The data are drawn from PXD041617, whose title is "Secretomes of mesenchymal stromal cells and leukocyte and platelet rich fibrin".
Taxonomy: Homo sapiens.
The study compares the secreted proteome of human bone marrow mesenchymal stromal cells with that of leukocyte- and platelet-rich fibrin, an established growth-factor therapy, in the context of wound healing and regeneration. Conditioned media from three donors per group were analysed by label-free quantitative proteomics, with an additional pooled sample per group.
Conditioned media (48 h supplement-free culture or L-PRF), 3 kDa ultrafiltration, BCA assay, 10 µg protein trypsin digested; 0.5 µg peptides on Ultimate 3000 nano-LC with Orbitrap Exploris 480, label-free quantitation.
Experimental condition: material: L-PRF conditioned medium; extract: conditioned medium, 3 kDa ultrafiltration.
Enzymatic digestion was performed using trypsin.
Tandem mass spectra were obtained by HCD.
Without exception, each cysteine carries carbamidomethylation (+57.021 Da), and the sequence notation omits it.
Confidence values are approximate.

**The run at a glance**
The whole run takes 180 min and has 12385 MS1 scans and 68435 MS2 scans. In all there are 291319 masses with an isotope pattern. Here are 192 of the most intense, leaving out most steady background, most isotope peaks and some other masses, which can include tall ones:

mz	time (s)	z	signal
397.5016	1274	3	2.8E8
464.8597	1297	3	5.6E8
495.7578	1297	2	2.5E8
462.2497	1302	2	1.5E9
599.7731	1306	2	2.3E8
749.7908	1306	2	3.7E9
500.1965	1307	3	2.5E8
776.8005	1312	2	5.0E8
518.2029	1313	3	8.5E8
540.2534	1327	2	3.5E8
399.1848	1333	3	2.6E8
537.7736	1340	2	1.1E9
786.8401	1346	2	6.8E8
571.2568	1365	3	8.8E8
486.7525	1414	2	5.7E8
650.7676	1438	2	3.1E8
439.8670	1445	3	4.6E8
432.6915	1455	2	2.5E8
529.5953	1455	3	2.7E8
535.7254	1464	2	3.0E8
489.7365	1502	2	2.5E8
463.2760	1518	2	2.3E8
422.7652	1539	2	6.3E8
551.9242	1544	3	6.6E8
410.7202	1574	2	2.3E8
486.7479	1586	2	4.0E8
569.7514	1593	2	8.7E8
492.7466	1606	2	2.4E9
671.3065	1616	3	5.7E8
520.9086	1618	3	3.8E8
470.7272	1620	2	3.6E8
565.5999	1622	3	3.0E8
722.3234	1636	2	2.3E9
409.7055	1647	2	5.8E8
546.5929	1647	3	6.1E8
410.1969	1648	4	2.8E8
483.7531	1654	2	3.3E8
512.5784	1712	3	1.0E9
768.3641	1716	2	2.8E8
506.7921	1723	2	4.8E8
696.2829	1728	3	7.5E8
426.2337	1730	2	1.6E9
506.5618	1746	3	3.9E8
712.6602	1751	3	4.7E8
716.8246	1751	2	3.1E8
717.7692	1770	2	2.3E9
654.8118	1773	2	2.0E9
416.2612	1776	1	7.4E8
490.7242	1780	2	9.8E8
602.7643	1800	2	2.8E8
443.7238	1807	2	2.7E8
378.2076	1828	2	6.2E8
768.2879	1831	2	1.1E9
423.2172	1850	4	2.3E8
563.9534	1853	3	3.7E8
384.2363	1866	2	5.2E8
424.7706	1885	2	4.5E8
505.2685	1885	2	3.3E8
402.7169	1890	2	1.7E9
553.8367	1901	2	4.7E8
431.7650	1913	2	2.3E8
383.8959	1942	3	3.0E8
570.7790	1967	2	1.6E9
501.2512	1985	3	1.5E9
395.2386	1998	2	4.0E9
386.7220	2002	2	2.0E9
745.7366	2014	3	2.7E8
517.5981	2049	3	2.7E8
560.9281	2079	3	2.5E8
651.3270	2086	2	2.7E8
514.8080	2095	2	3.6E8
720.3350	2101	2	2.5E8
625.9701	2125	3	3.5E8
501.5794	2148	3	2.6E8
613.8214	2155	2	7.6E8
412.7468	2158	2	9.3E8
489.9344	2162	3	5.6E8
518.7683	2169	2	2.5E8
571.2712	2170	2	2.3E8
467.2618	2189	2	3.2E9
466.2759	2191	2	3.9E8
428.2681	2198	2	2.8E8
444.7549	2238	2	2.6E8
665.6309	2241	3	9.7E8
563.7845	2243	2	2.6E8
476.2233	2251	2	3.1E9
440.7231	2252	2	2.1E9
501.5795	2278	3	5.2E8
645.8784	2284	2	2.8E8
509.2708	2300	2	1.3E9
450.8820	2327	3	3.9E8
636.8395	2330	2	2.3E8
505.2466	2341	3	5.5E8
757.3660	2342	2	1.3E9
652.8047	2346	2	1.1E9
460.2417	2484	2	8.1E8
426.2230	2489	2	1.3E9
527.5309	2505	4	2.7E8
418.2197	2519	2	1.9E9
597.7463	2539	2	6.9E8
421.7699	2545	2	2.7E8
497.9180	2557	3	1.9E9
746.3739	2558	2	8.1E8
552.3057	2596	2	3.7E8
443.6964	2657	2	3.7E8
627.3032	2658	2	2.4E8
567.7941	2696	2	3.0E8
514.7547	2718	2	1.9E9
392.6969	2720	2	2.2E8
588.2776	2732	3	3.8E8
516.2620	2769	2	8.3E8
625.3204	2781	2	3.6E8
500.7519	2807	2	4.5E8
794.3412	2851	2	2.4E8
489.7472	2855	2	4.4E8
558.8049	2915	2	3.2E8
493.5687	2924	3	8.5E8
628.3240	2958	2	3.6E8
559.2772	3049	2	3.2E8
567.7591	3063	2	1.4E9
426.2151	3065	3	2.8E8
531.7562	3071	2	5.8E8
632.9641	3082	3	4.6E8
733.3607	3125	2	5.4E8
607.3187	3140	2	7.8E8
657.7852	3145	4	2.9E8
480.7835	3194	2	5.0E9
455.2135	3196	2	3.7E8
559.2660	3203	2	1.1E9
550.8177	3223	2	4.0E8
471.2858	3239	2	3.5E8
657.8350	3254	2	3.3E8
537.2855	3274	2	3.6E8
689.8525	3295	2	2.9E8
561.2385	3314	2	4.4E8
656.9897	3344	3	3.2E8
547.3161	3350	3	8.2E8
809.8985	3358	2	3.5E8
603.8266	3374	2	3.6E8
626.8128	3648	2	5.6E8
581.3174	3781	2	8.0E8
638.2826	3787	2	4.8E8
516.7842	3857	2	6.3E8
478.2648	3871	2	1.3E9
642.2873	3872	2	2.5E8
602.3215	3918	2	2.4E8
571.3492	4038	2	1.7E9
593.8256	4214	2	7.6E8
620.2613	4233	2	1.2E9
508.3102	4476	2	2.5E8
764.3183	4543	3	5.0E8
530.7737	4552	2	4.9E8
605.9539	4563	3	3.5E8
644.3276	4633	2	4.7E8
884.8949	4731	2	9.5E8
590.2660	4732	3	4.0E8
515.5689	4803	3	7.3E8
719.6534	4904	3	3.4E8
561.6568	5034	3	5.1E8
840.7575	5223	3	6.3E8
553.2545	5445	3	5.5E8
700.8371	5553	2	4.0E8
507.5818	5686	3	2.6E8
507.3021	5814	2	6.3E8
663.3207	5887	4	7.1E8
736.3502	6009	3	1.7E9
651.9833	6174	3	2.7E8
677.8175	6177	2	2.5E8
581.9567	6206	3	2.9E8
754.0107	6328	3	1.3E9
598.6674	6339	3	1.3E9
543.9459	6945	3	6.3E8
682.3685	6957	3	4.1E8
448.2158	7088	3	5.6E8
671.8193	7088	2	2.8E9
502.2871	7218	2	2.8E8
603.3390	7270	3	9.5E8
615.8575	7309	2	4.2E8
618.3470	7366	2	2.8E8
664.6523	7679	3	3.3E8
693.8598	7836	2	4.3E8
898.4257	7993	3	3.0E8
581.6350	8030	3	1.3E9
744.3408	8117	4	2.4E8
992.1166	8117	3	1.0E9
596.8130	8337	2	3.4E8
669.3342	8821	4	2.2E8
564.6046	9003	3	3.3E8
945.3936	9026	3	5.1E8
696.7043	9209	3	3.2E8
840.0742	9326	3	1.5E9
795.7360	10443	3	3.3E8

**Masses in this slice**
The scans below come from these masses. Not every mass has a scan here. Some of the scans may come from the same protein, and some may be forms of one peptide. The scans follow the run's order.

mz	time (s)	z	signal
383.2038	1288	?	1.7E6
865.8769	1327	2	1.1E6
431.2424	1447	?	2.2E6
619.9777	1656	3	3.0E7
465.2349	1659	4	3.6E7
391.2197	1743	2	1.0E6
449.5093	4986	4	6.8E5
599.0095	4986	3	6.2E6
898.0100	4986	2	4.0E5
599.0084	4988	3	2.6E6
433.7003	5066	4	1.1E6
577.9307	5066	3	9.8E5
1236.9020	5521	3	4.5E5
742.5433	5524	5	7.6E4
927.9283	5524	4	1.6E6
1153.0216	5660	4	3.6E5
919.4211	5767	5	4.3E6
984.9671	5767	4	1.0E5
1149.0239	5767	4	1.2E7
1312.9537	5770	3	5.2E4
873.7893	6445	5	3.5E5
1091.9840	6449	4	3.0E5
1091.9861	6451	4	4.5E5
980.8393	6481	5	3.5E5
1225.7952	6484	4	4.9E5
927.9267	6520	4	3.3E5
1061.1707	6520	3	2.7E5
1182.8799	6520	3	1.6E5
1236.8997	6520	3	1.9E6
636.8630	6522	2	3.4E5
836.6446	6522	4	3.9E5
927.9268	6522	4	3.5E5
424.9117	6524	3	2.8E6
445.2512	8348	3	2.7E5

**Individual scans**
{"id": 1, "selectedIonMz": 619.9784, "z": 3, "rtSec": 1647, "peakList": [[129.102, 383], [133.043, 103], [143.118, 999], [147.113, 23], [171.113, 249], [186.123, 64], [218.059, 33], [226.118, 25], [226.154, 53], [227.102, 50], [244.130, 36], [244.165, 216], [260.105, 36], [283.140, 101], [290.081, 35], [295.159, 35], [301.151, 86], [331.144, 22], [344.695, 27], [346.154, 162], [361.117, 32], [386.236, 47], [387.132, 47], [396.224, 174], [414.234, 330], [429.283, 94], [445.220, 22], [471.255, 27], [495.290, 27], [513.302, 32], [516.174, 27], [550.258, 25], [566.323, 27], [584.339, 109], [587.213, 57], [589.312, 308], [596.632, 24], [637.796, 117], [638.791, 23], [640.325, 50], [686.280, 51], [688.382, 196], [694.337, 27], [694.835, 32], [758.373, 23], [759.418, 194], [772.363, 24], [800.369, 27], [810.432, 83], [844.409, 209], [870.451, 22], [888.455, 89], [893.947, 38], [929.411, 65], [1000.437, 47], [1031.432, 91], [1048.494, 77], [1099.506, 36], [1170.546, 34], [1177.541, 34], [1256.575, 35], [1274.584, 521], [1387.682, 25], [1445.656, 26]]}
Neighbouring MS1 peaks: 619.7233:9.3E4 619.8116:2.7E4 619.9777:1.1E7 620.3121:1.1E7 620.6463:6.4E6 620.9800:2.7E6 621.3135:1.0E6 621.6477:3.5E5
What each peak is:
147.113  y1 +K
244.165  y2 +P
429.283  y4 +GK
589.312  y5 +C
295.159  y5^2
688.382  y6 +V
344.695  y6^2
759.418  y7 +A
888.455  y8 +E
1048.494  y9 +C
1177.541  y10 +E
1274.584  y11 +P
637.796  y11^2
1387.682  y12 +L
694.337  y12^2
844.409  y15^2 +GDK
893.947  y16^2 +V
171.113  b2 +AV
471.255  b5 +GDK
584.339  b6 +L
810.432  b8 +PE
1099.506  b10 +CE
550.258  b10^2
1170.546  b11 +A
129.102  y1-H2O
226.154  y2-H2O
870.451  y8-H2O
1256.575  y11-H2O
566.323  b6-H2O
143.118  a2
186.123  internal GK
218.059  internal CG
227.102  internal PE
244.130  internal DK
260.105  internal VC
290.081  internal EC
301.151  internal GDK
331.144  internal AVC
346.154  internal CGK
361.117  internal CEA
387.132  internal PEC
414.234  internal GDKL
445.220  internal VCGK
516.174  internal PECE
587.213  internal PECEA
686.280  internal PECEAV
133.043  immonium C(cam)
694.835  y12^2+i
Putative peptide: AVGDKLPECEAVCGKPK, 0.99

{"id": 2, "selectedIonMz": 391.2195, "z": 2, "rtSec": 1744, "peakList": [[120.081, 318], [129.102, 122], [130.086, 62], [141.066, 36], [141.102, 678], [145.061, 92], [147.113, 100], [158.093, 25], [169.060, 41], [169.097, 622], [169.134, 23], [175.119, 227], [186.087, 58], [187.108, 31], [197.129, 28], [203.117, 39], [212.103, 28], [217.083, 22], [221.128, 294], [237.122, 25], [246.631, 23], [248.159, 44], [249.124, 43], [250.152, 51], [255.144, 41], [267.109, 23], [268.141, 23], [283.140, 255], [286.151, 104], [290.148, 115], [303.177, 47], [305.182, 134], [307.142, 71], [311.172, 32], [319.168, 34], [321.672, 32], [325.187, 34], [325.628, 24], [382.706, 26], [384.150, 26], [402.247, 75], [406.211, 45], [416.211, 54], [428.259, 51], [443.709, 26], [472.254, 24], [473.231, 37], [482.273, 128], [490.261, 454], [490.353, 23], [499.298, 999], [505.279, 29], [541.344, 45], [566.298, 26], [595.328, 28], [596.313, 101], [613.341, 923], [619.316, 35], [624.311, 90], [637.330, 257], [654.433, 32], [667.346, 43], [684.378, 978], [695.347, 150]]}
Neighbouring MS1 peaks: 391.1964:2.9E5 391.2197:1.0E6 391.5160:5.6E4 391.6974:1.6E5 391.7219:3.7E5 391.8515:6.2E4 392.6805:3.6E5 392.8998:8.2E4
What each peak is:
175.119  y1 +R
303.177  y2 +Q
402.247  y3 +V
499.298  y4 +P
250.152  y4^2
613.341  y5 +N
684.378  y6 +A
169.097  b2 +PA
283.140  b3 +N
158.093  y1-NH3
286.151  y2-NH3
482.273  y4-NH3
596.313  y5-NH3
667.346  y6-NH3
141.102  a2
255.144  a3
382.706  precursor-NH3^2
169.134  internal PV-CO
186.087  internal AN
197.129  internal PV
212.103  internal NP
311.172  internal NPV
325.187  internal PVQ
Putative peptide: PANPVQR, 0.99

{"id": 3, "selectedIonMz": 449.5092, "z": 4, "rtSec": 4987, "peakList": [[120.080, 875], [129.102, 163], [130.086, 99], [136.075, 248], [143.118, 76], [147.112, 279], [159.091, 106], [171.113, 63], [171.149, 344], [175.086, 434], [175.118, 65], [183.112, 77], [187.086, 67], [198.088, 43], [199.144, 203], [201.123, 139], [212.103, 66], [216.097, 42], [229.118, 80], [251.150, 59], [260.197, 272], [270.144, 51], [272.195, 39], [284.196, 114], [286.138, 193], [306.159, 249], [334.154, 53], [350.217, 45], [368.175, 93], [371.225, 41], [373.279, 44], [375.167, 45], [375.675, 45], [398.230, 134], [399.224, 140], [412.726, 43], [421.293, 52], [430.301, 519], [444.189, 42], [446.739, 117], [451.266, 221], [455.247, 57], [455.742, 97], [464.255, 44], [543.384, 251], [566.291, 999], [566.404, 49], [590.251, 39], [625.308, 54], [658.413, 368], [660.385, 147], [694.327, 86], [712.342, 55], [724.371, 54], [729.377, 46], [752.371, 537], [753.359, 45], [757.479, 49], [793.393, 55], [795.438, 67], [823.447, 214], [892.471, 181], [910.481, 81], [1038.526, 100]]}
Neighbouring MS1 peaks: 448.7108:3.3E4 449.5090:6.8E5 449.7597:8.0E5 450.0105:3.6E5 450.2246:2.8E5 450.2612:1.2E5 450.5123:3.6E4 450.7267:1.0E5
What each peak is:
147.112  y1 +K
260.197  y2 +I
373.279  y3 +L
430.301  y4 +G
543.384  y5 +I
272.195  y5^2
658.413  y6 +D
757.479  y7 +V
199.144  b2 +VV
660.385  b6
823.447  b7 +Y
910.481  b8 +S
455.742  b8^2
1038.526  b9 +Q
129.102  y1-H2O
130.086  y1-NH3
892.471  b8-H2O
446.739  b8-H2O^2
171.149  a2
284.196  internal IGL
286.138  internal DIG
350.217  internal VLH
375.167  internal PNY
399.224  internal DIGL
590.251  internal PNYSQ
136.075  immonium Y
Putative peptide: VVLHPNYSQVDIGLIK, 0.99

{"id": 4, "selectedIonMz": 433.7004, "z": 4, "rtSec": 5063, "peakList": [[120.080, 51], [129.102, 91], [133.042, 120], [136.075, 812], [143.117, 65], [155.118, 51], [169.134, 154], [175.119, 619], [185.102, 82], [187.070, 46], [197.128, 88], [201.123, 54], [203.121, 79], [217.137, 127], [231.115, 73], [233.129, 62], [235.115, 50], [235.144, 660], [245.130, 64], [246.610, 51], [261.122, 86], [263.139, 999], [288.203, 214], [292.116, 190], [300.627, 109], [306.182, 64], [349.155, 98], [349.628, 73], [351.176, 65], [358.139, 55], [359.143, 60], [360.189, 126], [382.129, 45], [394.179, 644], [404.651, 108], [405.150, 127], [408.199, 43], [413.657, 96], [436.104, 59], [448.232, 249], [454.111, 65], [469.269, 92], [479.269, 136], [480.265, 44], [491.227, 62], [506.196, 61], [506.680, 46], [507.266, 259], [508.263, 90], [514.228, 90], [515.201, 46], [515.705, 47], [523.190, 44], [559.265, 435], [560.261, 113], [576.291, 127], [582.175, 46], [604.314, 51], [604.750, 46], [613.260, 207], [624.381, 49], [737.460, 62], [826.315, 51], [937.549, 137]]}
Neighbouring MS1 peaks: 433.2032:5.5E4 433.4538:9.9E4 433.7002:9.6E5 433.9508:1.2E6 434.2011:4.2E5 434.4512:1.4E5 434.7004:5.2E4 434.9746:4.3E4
What each peak is:
175.119  y1 +R
288.203  y2 +I
448.232  y3 +C
576.291  y4 +Q
358.139  y5^2 +D[Cation:Al]
515.201  y8^2 +ADQ
613.260  y10^2 +PV
263.139  b2 +YV
394.179  b3 +M
507.266  b4 +L
604.314  b5 +P
559.265  y4-NH3
349.628  y5-NH3^2
826.315  y6-NH3
413.657  y6-NH3^2
506.196  y8-H2O^2
604.750  y10-NH3^2
245.130  b2-H2O
235.144  a2
479.269  a4
169.134  internal PV-CO
187.070  internal AD
197.128  internal PV
203.121  internal VM-CO
231.115  internal VM
454.111  internal ADQD[Cation:Al]
133.042  immonium C(cam)
136.075  immonium Y
515.705  y8^2+i
Putative peptide: YVMLPVADQDQCIR with an aluminium ion in place of three protons (+23.958 Da); the site is not settled, 0.90

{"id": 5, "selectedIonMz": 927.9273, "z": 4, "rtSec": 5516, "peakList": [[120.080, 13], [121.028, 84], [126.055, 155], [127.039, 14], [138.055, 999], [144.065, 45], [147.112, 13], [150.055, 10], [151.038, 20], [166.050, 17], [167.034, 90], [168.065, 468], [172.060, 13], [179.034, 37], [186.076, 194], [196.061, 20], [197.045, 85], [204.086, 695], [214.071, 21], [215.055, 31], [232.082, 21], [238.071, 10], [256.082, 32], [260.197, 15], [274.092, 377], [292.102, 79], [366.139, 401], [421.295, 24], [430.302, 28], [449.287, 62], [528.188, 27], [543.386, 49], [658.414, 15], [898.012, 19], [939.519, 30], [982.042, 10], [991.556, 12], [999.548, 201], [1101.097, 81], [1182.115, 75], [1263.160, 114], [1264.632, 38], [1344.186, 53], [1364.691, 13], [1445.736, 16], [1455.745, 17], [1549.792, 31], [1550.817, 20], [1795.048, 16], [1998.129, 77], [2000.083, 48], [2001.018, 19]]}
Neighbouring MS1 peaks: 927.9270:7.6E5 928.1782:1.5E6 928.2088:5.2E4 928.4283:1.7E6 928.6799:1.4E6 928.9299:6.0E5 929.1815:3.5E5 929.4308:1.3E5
What each peak is:
147.112  y1 +K
260.197  y2 +I
430.302  y4 +GL
543.386  y5 +I
658.414  y6 +D
449.287  b4
421.295  a4
138.055  oxonium HexNAc fragment
144.065  oxonium HexNAc fragment
168.065  oxonium HexNAc-2H2O
186.076  oxonium HexNAc-H2O
204.086  oxonium HexNAc
274.092  oxonium NeuAc-H2O
292.102  oxonium NeuAc
366.139  oxonium HexHexNAc
528.188  oxonium Hex2HexNAc
898.012  Y0^2
999.548  Y1^2
1101.097  Y2^2
1182.115  Y3^2
Putative peptide: VVLHPN[Glycan:HexNAc4Hex5NeuAc1]YSQVDIGLIK, 0.90

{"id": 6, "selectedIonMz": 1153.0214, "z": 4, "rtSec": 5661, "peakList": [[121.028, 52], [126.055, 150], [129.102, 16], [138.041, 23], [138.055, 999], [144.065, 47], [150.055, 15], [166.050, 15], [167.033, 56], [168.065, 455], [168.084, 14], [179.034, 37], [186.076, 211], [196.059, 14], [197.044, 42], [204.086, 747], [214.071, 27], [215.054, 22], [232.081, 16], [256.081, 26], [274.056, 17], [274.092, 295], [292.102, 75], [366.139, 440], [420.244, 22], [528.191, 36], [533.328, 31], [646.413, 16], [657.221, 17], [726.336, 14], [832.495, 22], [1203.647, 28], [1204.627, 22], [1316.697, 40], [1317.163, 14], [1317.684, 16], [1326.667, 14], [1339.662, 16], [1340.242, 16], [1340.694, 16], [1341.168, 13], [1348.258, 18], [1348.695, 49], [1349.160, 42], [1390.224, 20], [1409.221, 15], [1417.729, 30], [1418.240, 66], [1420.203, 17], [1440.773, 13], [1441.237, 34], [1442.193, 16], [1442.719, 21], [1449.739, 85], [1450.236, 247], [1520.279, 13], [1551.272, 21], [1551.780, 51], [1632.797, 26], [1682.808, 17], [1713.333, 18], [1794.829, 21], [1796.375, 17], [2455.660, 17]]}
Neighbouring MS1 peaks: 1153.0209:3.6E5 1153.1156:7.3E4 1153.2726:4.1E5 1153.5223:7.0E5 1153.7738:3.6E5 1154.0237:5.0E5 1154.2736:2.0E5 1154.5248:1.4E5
What each peak is:
420.244  y4
533.328  y5 +L
646.413  y6 +L
832.495  y7 +W
1203.647  y10 +NEQ
1316.697  y11 +I
129.102  y1-H2O
138.055  oxonium HexNAc fragment
144.065  oxonium HexNAc fragment
168.065  oxonium HexNAc-2H2O
186.076  oxonium HexNAc-H2O
204.086  oxonium HexNAc
274.092  oxonium NeuAc-H2O
292.102  oxonium NeuAc
366.139  oxonium HexHexNAc
528.191  oxonium Hex2HexNAc
1449.739  Y1^2
1551.272  Y2^2
1713.333  Y4^2
1450.236  Y1^2+i
1551.780  Y2^2+i
Putative peptide: M[Oxidation]VSHHN[Glycan:HexNAc4Hex5NeuAc1]LTTGATLINEQWLLTTAK, 0.90

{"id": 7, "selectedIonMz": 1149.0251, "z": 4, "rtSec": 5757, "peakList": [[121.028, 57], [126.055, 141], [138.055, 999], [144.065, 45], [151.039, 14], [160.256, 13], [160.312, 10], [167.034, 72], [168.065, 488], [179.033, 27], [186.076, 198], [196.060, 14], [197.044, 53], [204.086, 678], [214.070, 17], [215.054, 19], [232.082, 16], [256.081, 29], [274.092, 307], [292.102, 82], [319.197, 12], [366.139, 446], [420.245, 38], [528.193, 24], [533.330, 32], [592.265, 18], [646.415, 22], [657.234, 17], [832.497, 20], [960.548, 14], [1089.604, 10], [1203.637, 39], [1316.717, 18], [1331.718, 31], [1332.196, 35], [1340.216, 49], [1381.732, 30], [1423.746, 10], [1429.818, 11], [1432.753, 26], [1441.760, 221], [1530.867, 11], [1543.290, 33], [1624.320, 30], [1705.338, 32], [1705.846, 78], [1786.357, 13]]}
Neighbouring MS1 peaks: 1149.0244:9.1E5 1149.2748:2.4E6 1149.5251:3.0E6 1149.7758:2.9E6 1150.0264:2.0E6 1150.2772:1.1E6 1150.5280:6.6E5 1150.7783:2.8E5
What each peak is:
319.197  y3 +TAK
420.245  y4 +T
533.330  y5 +L
646.415  y6 +L
832.497  y7 +W
960.548  y8 +Q
1089.604  y9 +E
1203.637  y10 +N
1316.717  y11 +I
1429.818  y12 +L
1530.867  y13 +T
592.265  b5
138.055  oxonium HexNAc fragment
144.065  oxonium HexNAc fragment
168.065  oxonium HexNAc-2H2O
186.076  oxonium HexNAc-H2O
204.086  oxonium HexNAc
274.092  oxonium NeuAc-H2O
292.102  oxonium NeuAc
366.139  oxonium HexHexNAc
528.193  oxonium Hex2HexNAc
657.234  oxonium HexHexNAcNeuAc
1340.216  Y0^2
1441.760  Y1^2
1543.290  Y2^2
1624.320  Y3^2
1705.338  Y4^2
1786.357  Y5^2
1705.846  Y4^2+i
Putative peptide: MVSHHN[Glycan:HexNAc4Hex5NeuAc1]LTTGATLINEQWLLTTAK, 0.90

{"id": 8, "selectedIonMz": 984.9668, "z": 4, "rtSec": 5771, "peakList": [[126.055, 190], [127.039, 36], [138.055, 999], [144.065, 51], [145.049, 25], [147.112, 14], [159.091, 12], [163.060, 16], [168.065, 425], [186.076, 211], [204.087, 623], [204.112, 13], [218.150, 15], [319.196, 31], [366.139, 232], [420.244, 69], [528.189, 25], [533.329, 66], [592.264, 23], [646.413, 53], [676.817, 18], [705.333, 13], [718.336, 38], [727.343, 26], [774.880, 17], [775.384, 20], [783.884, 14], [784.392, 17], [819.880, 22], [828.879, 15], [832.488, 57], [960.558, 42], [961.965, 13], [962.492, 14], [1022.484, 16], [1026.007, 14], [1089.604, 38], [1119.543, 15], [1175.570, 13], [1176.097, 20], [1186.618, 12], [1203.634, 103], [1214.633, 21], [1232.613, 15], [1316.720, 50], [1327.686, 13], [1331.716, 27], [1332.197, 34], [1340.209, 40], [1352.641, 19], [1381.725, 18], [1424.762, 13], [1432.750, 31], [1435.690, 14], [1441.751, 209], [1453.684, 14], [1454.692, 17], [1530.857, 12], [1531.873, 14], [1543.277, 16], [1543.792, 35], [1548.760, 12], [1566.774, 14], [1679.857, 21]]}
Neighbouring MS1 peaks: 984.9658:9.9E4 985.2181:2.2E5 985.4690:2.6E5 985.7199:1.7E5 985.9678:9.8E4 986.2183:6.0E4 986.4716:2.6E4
What each peak is:
147.112  y1 +K
218.150  y2 +A
319.196  y3 +T
420.244  y4 +T
533.329  y5 +L
646.413  y6 +L
832.488  y7 +W
960.558  y8 +Q
1089.604  y9 +E
1203.634  y10 +N
1316.720  y11 +I
1530.857  y13 +TL
592.264  b5
1186.618  y10-NH3
138.055  oxonium HexNAc fragment
144.065  oxonium HexNAc fragment
168.065  oxonium HexNAc-2H2O
186.076  oxonium HexNAc-H2O
204.087  oxonium HexNAc
366.139  oxonium HexHexNAc
528.189  oxonium Hex2HexNAc
1340.209  Y0^2
1441.751  Y1^2
1543.277  Y2^2
159.091  immonium W
1531.873  y13+i
1543.792  Y2^2+i
Putative peptide: MVSHHN[Glycan:HexNAc3Hex4]LTTGATLINEQWLLTTAK, 0.90

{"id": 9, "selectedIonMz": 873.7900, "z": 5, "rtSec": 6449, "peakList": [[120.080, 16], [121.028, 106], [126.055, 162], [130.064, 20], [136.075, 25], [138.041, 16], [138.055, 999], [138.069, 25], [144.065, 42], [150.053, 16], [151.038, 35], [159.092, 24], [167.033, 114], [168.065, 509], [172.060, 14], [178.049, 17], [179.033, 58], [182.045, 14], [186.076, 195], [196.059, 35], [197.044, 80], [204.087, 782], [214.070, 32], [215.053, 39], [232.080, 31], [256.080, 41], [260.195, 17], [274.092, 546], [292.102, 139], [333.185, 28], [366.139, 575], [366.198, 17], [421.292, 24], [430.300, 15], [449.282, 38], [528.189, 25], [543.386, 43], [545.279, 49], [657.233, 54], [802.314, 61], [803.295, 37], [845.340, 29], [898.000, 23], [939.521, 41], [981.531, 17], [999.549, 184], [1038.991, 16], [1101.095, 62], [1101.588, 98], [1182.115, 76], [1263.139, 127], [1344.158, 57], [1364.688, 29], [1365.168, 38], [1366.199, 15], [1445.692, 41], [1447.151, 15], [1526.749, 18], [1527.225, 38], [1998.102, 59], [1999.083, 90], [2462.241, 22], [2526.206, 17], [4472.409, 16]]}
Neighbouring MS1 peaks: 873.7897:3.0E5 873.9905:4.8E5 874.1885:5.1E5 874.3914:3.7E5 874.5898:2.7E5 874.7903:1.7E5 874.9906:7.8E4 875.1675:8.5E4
What each peak is:
260.195  y2 +IK
430.300  y4 +GL
543.386  y5 +I
449.282  b4
421.292  a4
138.055  oxonium HexNAc fragment
144.065  oxonium HexNAc fragment
168.065  oxonium HexNAc-2H2O
186.076  oxonium HexNAc-H2O
204.087  oxonium HexNAc
274.092  oxonium NeuAc-H2O
292.102  oxonium NeuAc
366.139  oxonium HexHexNAc
528.189  oxonium Hex2HexNAc
657.233  oxonium HexHexNAcNeuAc
898.000  Y0^2
999.549  Y1^2
1101.095  Y2^2
1182.115  Y3^2
1263.139  Y4^2
1344.158  Y5^2
1998.102  Y1
136.075  immonium Y
1101.588  Y2^2+i
Putative peptide: VVLHPN[Glycan:HexNAc5Hex6NeuAc2]YSQVDIGLIK, 0.90

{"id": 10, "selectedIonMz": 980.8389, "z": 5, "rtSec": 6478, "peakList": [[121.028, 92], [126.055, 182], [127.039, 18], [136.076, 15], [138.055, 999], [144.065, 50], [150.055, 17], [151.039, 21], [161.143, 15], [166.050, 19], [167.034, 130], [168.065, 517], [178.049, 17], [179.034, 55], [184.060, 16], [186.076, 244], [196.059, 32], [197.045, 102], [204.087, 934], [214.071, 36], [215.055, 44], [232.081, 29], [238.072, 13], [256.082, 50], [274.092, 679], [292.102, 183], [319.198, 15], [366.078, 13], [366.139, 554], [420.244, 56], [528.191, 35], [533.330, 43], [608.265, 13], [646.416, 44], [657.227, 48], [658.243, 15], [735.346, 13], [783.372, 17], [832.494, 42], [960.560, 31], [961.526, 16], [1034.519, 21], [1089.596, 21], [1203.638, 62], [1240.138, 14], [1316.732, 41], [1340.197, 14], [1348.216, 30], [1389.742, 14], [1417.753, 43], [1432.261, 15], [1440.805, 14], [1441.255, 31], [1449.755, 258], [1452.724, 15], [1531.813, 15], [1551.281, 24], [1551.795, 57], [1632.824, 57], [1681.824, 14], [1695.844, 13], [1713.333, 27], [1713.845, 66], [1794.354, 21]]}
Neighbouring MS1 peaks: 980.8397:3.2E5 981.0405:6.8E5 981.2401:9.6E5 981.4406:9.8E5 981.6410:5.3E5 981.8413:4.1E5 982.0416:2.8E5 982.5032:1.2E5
What each peak is:
319.198  y3 +TAK
420.244  y4 +T
533.330  y5 +L
646.416  y6 +L
832.494  y7 +W
960.560  y8 +Q
1089.596  y9 +E
1203.638  y10 +N
1316.732  y11 +I
608.265  b5
138.055  oxonium HexNAc fragment
144.065  oxonium HexNAc fragment
168.065  oxonium HexNAc-2H2O
186.076  oxonium HexNAc-H2O
204.087  oxonium HexNAc
274.092  oxonium NeuAc-H2O
292.102  oxonium NeuAc
366.139  oxonium HexHexNAc
528.191  oxonium Hex2HexNAc
657.227  oxonium HexHexNAcNeuAc
1034.519  Y2^3
1348.216  Y0^2
1449.755  Y1^2
1551.281  Y2^2
1713.333  Y4^2
1794.354  Y5^2
1551.795  Y2^2+i
1713.845  Y4^2+i
Putative peptide: M[Oxidation]VSHHN[Glycan:HexNAc4Hex5NeuAc2]LTTGATLINEQWLLTTAK, 0.90

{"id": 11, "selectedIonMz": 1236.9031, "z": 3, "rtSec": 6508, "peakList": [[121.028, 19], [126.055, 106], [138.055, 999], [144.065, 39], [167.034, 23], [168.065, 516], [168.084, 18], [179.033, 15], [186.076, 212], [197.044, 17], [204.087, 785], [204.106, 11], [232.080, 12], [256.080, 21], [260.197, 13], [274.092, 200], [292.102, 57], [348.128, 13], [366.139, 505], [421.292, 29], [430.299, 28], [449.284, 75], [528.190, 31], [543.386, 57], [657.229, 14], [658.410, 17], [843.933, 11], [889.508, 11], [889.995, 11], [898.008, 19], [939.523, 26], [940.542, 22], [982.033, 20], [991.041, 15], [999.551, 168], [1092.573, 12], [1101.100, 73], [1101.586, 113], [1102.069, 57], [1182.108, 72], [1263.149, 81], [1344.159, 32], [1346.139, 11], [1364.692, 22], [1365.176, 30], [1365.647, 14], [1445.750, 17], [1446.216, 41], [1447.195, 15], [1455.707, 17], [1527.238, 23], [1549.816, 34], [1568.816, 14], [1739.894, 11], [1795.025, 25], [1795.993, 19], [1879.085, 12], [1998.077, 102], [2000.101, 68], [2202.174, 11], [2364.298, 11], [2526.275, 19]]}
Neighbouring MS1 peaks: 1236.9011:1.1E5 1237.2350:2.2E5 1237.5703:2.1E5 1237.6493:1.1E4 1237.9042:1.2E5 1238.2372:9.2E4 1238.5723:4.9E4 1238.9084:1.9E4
What each peak is:
260.197  y2 +IK
430.299  y4 +GL
543.386  y5 +I
658.410  y6 +D
449.284  b4
421.292  a4
138.055  oxonium HexNAc fragment
144.065  oxonium HexNAc fragment
168.065  oxonium HexNAc-2H2O
186.076  oxonium HexNAc-H2O
204.087  oxonium HexNAc
274.092  oxonium NeuAc-H2O
292.102  oxonium NeuAc
366.139  oxonium HexHexNAc
528.190  oxonium Hex2HexNAc
657.229  oxonium HexHexNAcNeuAc
898.008  Y0^2
999.551  Y1^2
1101.100  Y2^2
1182.108  Y3^2
1263.149  Y4^2
1344.159  Y5^2
1795.025  Y0
1998.077  Y1
Putative peptide: VVLHPN[Glycan:HexNAc4Hex5NeuAc1]YSQVDIGLIK, 0.90

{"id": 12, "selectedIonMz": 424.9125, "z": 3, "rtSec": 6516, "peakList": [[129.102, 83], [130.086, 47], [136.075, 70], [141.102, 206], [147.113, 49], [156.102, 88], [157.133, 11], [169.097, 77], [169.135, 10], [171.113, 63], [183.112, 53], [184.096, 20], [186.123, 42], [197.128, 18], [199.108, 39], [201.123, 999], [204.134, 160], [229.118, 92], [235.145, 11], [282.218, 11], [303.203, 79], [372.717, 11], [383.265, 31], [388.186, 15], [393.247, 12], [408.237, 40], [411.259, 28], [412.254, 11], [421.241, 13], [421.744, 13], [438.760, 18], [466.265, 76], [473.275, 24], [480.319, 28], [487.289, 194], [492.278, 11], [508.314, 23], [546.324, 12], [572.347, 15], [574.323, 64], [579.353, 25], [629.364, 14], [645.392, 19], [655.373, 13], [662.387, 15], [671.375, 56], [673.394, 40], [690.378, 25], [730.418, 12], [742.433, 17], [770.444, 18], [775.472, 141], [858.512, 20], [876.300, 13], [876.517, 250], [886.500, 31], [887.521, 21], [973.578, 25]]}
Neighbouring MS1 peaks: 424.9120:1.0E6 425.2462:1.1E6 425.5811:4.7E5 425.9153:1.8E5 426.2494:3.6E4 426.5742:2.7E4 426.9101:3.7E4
What each peak is:
147.113  y1 +K
204.134  y2 +G
303.203  y3 +V
466.265  y4 +Y
579.353  y5 +L
662.387  y6 +T[Dehydrated]
775.472  y7 +L
876.517  y8 +T
438.760  y8^2
973.578  y9 +P
487.289  y9^2
229.118  b2 +DI
129.102  y1-H2O
130.086  y1-NH3
186.123  y2-H2O
858.512  y8-H2O
201.123  a2
141.102  internal AP-CO
169.097  internal AP
169.135  internal LT[Dehydrated]-CO
171.113  internal PT-CO
197.128  internal LT[Dehydrated]
199.108  internal PT
411.259  internal TLT[Dehydrated]L
473.275  internal LT[Dehydrated]LY
508.314  internal PTLT[Dehydrated]L
671.375  internal PTLT[Dehydrated]LY
136.075  immonium Y
Putative peptide: DIAPTLT[Dehydrated]LYVGK, 0.85

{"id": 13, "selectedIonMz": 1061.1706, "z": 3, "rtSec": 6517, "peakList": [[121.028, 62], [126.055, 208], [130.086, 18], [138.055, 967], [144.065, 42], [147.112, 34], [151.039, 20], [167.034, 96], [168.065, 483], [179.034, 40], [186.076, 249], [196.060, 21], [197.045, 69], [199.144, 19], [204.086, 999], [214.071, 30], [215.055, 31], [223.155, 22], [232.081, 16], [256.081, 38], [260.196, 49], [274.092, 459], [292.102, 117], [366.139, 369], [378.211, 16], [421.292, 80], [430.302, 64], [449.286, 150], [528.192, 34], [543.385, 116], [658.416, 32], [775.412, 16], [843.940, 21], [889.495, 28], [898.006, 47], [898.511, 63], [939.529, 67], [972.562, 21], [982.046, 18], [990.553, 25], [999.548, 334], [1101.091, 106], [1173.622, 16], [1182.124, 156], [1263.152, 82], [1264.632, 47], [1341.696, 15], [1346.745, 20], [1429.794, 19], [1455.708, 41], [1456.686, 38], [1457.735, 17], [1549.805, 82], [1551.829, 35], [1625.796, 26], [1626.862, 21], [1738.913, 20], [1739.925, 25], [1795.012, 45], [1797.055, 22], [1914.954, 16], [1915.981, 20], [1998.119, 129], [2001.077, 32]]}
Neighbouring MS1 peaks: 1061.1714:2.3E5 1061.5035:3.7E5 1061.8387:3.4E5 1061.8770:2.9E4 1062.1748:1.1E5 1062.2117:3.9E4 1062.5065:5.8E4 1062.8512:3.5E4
What each peak is:
147.112  y1 +K
260.196  y2 +I
430.302  y4 +GL
543.385  y5 +I
658.416  y6 +D
972.562  y9 +SQV
199.144  b2 +VV
449.286  b4 +LH
130.086  y1-NH3
421.292  a4
138.055  oxonium HexNAc fragment
144.065  oxonium HexNAc fragment
168.065  oxonium HexNAc-2H2O
186.076  oxonium HexNAc-H2O
204.086  oxonium HexNAc
274.092  oxonium NeuAc-H2O
292.102  oxonium NeuAc
366.139  oxonium HexHexNAc
528.192  oxonium Hex2HexNAc
898.006  Y0^2
999.548  Y1^2
1101.091  Y2^2
1795.012  Y0
898.511  Y0^2+i
Putative peptide: VVLHPN[Glycan:HexNAc3Hex3NeuAc1]YSQVDIGLIK, 0.90

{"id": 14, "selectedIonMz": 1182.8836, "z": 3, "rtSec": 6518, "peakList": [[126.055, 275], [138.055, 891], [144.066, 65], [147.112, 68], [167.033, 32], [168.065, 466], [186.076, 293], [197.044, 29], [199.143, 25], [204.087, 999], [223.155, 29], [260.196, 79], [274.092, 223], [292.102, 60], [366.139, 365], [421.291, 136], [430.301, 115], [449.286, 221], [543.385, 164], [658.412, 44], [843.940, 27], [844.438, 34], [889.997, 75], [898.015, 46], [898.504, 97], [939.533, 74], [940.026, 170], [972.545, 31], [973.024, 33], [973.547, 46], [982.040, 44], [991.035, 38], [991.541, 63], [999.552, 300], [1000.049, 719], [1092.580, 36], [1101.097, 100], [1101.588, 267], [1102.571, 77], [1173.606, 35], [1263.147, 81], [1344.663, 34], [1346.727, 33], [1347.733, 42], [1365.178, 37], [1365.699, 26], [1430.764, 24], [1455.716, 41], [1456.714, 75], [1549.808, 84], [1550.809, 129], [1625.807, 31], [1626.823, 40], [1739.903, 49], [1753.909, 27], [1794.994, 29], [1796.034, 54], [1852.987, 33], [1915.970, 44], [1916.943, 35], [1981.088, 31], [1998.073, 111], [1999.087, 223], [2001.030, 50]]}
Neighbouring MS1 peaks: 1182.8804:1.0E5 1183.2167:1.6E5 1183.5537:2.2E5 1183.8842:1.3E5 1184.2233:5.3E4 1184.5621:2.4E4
What each peak is:
147.112  y1 +K
260.196  y2 +I
430.301  y4 +GL
543.385  y5 +I
658.412  y6 +D
1346.727  y12
199.143  b2 +VV
449.286  b4 +LH
421.291  a4
138.055  oxonium HexNAc fragment
144.066  oxonium HexNAc fragment
168.065  oxonium HexNAc-2H2O
186.076  oxonium HexNAc-H2O
204.087  oxonium HexNAc
274.092  oxonium NeuAc-H2O
292.102  oxonium NeuAc
366.139  oxonium HexHexNAc
898.015  Y0^2
999.552  Y1^2
1263.147  Y4^2
1794.994  Y0
1998.073  Y1
1347.733  y12+i
1999.087  Y1+i
Putative peptide: VVLHPN[Glycan:HexNAc4Hex4NeuAc1]YSQVDIGLIK, 0.90

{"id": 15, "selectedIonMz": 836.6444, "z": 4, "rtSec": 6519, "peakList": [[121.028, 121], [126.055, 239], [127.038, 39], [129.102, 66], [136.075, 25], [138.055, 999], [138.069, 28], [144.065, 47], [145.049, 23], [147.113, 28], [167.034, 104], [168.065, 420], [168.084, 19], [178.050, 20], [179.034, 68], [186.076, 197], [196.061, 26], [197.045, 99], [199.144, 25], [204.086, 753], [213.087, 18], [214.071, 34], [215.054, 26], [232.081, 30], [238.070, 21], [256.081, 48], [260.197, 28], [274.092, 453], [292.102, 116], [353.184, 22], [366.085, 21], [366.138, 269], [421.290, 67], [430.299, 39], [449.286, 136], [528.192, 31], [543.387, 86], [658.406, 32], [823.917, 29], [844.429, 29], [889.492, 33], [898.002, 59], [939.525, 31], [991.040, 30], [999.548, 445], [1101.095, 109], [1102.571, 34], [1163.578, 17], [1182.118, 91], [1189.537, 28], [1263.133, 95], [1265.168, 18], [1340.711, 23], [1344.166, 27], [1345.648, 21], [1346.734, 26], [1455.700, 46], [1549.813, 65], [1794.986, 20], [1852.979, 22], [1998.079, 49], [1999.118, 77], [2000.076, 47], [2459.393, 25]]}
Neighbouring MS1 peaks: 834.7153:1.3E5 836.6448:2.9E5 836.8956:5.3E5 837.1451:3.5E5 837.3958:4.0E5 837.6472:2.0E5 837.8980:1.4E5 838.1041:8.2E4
What each peak is:
147.113  y1 +K
260.197  y2 +I
430.299  y4 +GL
543.387  y5 +I
658.406  y6 +D
1346.734  y12
199.144  b2 +VV
449.286  b4 +LH
129.102  y1-H2O
421.290  a4
138.055  oxonium HexNAc fragment
144.065  oxonium HexNAc fragment
168.065  oxonium HexNAc-2H2O
186.076  oxonium HexNAc-H2O
204.086  oxonium HexNAc
274.092  oxonium NeuAc-H2O
292.102  oxonium NeuAc
366.138  oxonium HexHexNAc
528.192  oxonium Hex2HexNAc
898.002  Y0^2
999.548  Y1^2
1101.095  Y2^2
1182.118  Y3^2
1263.133  Y4^2
1344.166  Y5^2
1794.986  Y0
1998.079  Y1
136.075  immonium Y
Putative peptide: VVLHPN[Glycan:HexNAc3Hex4NeuAc1]YSQVDIGLIK, 0.90

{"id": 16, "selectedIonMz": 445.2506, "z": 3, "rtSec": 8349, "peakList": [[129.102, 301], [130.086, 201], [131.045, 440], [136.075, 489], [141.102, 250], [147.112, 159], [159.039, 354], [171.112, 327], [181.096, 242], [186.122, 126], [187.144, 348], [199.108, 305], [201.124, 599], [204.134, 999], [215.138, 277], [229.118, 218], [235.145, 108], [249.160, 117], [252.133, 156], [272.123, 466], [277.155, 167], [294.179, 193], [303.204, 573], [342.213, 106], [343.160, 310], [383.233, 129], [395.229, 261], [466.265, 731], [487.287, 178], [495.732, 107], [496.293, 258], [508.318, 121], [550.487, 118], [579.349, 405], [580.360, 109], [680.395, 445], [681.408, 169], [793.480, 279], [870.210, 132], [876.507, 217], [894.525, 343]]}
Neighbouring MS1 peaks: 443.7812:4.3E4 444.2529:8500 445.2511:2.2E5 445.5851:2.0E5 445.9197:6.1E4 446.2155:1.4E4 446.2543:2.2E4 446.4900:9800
Compared with scan 12, the neutral mass is about 61.01 Da heavier. Recurring here: scan 12's y1, y2, y3, y4 and y5.
What each peak is:
147.112  y1 +K
204.134  y2 +G
303.204  y3 +V
466.265  y4 +Y
579.349  y5 +L
680.395  y6 +T
793.480  y7 +L
894.525  y8 +T
496.293  y9^2 +P
159.039  b1 +[Carbamyl]-D
272.123  b2 +I
343.160  b3 +A
129.102  y1-H2O
130.086  y1-NH3
186.122  y2-H2O
487.287  y9-H2O^2
131.045  a1
171.112  internal PT-CO
181.096  internal PT-H2O
187.144  internal TL-CO
199.108  internal PT
215.138  internal TL
249.160  internal LY-CO
277.155  internal LY
136.075  immonium Y
Putative peptide: [Carbamyl]-DIAPTLTLYVGK, 0.90

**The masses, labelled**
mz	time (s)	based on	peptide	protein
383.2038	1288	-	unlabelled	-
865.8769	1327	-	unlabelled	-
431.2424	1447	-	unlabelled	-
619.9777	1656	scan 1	AVGDKLPECEAVCGKPK	HP (or a close relative)
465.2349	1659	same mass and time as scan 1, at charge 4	AVGDKLPECEAVCGKPK	HP (or a close relative)
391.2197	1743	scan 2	PANPVQR	HP (or a close relative)
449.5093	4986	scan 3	VVLHPNYSQVDIGLIK	HP
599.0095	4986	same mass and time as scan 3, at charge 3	VVLHPNYSQVDIGLIK	HP
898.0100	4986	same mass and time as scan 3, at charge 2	VVLHPNYSQVDIGLIK	HP
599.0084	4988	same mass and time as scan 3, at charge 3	VVLHPNYSQVDIGLIK	HP
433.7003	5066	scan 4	YVMLPVADQDQCIR plus an aluminium ion in place of three protons (+23.958 Da), site not determined	HP
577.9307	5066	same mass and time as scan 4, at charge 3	YVMLPVADQDQCIR with an aluminium ion in place of three protons (+23.958 Da); the site is not settled	HP
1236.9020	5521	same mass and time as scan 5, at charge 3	VVLHPN[Glycan:HexNAc4Hex5NeuAc1]YSQVDIGLIK	HP
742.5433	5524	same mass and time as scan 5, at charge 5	VVLHPN[Glycan:HexNAc4Hex5NeuAc1]YSQVDIGLIK	HP
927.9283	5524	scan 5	VVLHPN[Glycan:HexNAc4Hex5NeuAc1]YSQVDIGLIK	HP
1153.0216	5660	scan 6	M[Oxidation]VSHHN[Glycan:HexNAc4Hex5NeuAc1]LTTGATLINEQWLLTTAK	HP (or a close relative)
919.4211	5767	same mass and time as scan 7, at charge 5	MVSHHN[Glycan:HexNAc4Hex5NeuAc1]LTTGATLINEQWLLTTAK	HP (or a close relative)
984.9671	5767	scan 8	MVSHHN[Glycan:HexNAc3Hex4]LTTGATLINEQWLLTTAK	HP (or a close relative)
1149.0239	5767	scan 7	MVSHHN[Glycan:HexNAc4Hex5NeuAc1]LTTGATLINEQWLLTTAK	HP (or a close relative)
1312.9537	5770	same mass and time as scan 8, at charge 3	MVSHHN[Glycan:HexNAc3Hex4]LTTGATLINEQWLLTTAK	HP (or a close relative)
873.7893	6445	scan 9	VVLHPN[Glycan:HexNAc5Hex6NeuAc2]YSQVDIGLIK	HP
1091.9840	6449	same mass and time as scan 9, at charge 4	VVLHPN[Glycan:HexNAc5Hex6NeuAc2]YSQVDIGLIK	HP
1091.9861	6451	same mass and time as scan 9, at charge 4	VVLHPN[Glycan:HexNAc5Hex6NeuAc2]YSQVDIGLIK	HP
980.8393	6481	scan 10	M[Oxidation]VSHHN[Glycan:HexNAc4Hex5NeuAc2]LTTGATLINEQWLLTTAK	HP (or a close relative)
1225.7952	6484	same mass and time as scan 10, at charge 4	M[Oxidation]VSHHN[Glycan:HexNAc4Hex5NeuAc2]LTTGATLINEQWLLTTAK	HP (or a close relative)
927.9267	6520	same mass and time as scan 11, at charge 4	VVLHPN[Glycan:HexNAc4Hex5NeuAc1]YSQVDIGLIK	HP
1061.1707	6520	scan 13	VVLHPN[Glycan:HexNAc3Hex3NeuAc1]YSQVDIGLIK	HP
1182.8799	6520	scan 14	VVLHPN[Glycan:HexNAc4Hex4NeuAc1]YSQVDIGLIK	HP
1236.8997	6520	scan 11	VVLHPN[Glycan:HexNAc4Hex5NeuAc1]YSQVDIGLIK	HP
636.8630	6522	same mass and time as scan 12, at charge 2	DIAPTLT[Dehydrated]LYVGK	HP (or a close relative)
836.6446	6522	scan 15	VVLHPN[Glycan:HexNAc3Hex4NeuAc1]YSQVDIGLIK	HP
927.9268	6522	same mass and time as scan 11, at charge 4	VVLHPN[Glycan:HexNAc4Hex5NeuAc1]YSQVDIGLIK	HP
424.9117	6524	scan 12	DIAPTLT[Dehydrated]LYVGK	HP (or a close relative)
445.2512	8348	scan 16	[Carbamyl]-DIAPTLTLYVGK	HP (or a close relative)

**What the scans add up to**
- Scans 1, 2, 3, 4, 5, 6, 7, 8, 9, 10, 11, 12, 13, 14, 15 and 16: 6 peptides of Haptoglobin (HP, P00738). These scans cover residues 137-153, 155-161, 179-202, 216-227, 236-251 and 298-311 of its 406 residues. 4 of the peptides could also come from a close relative.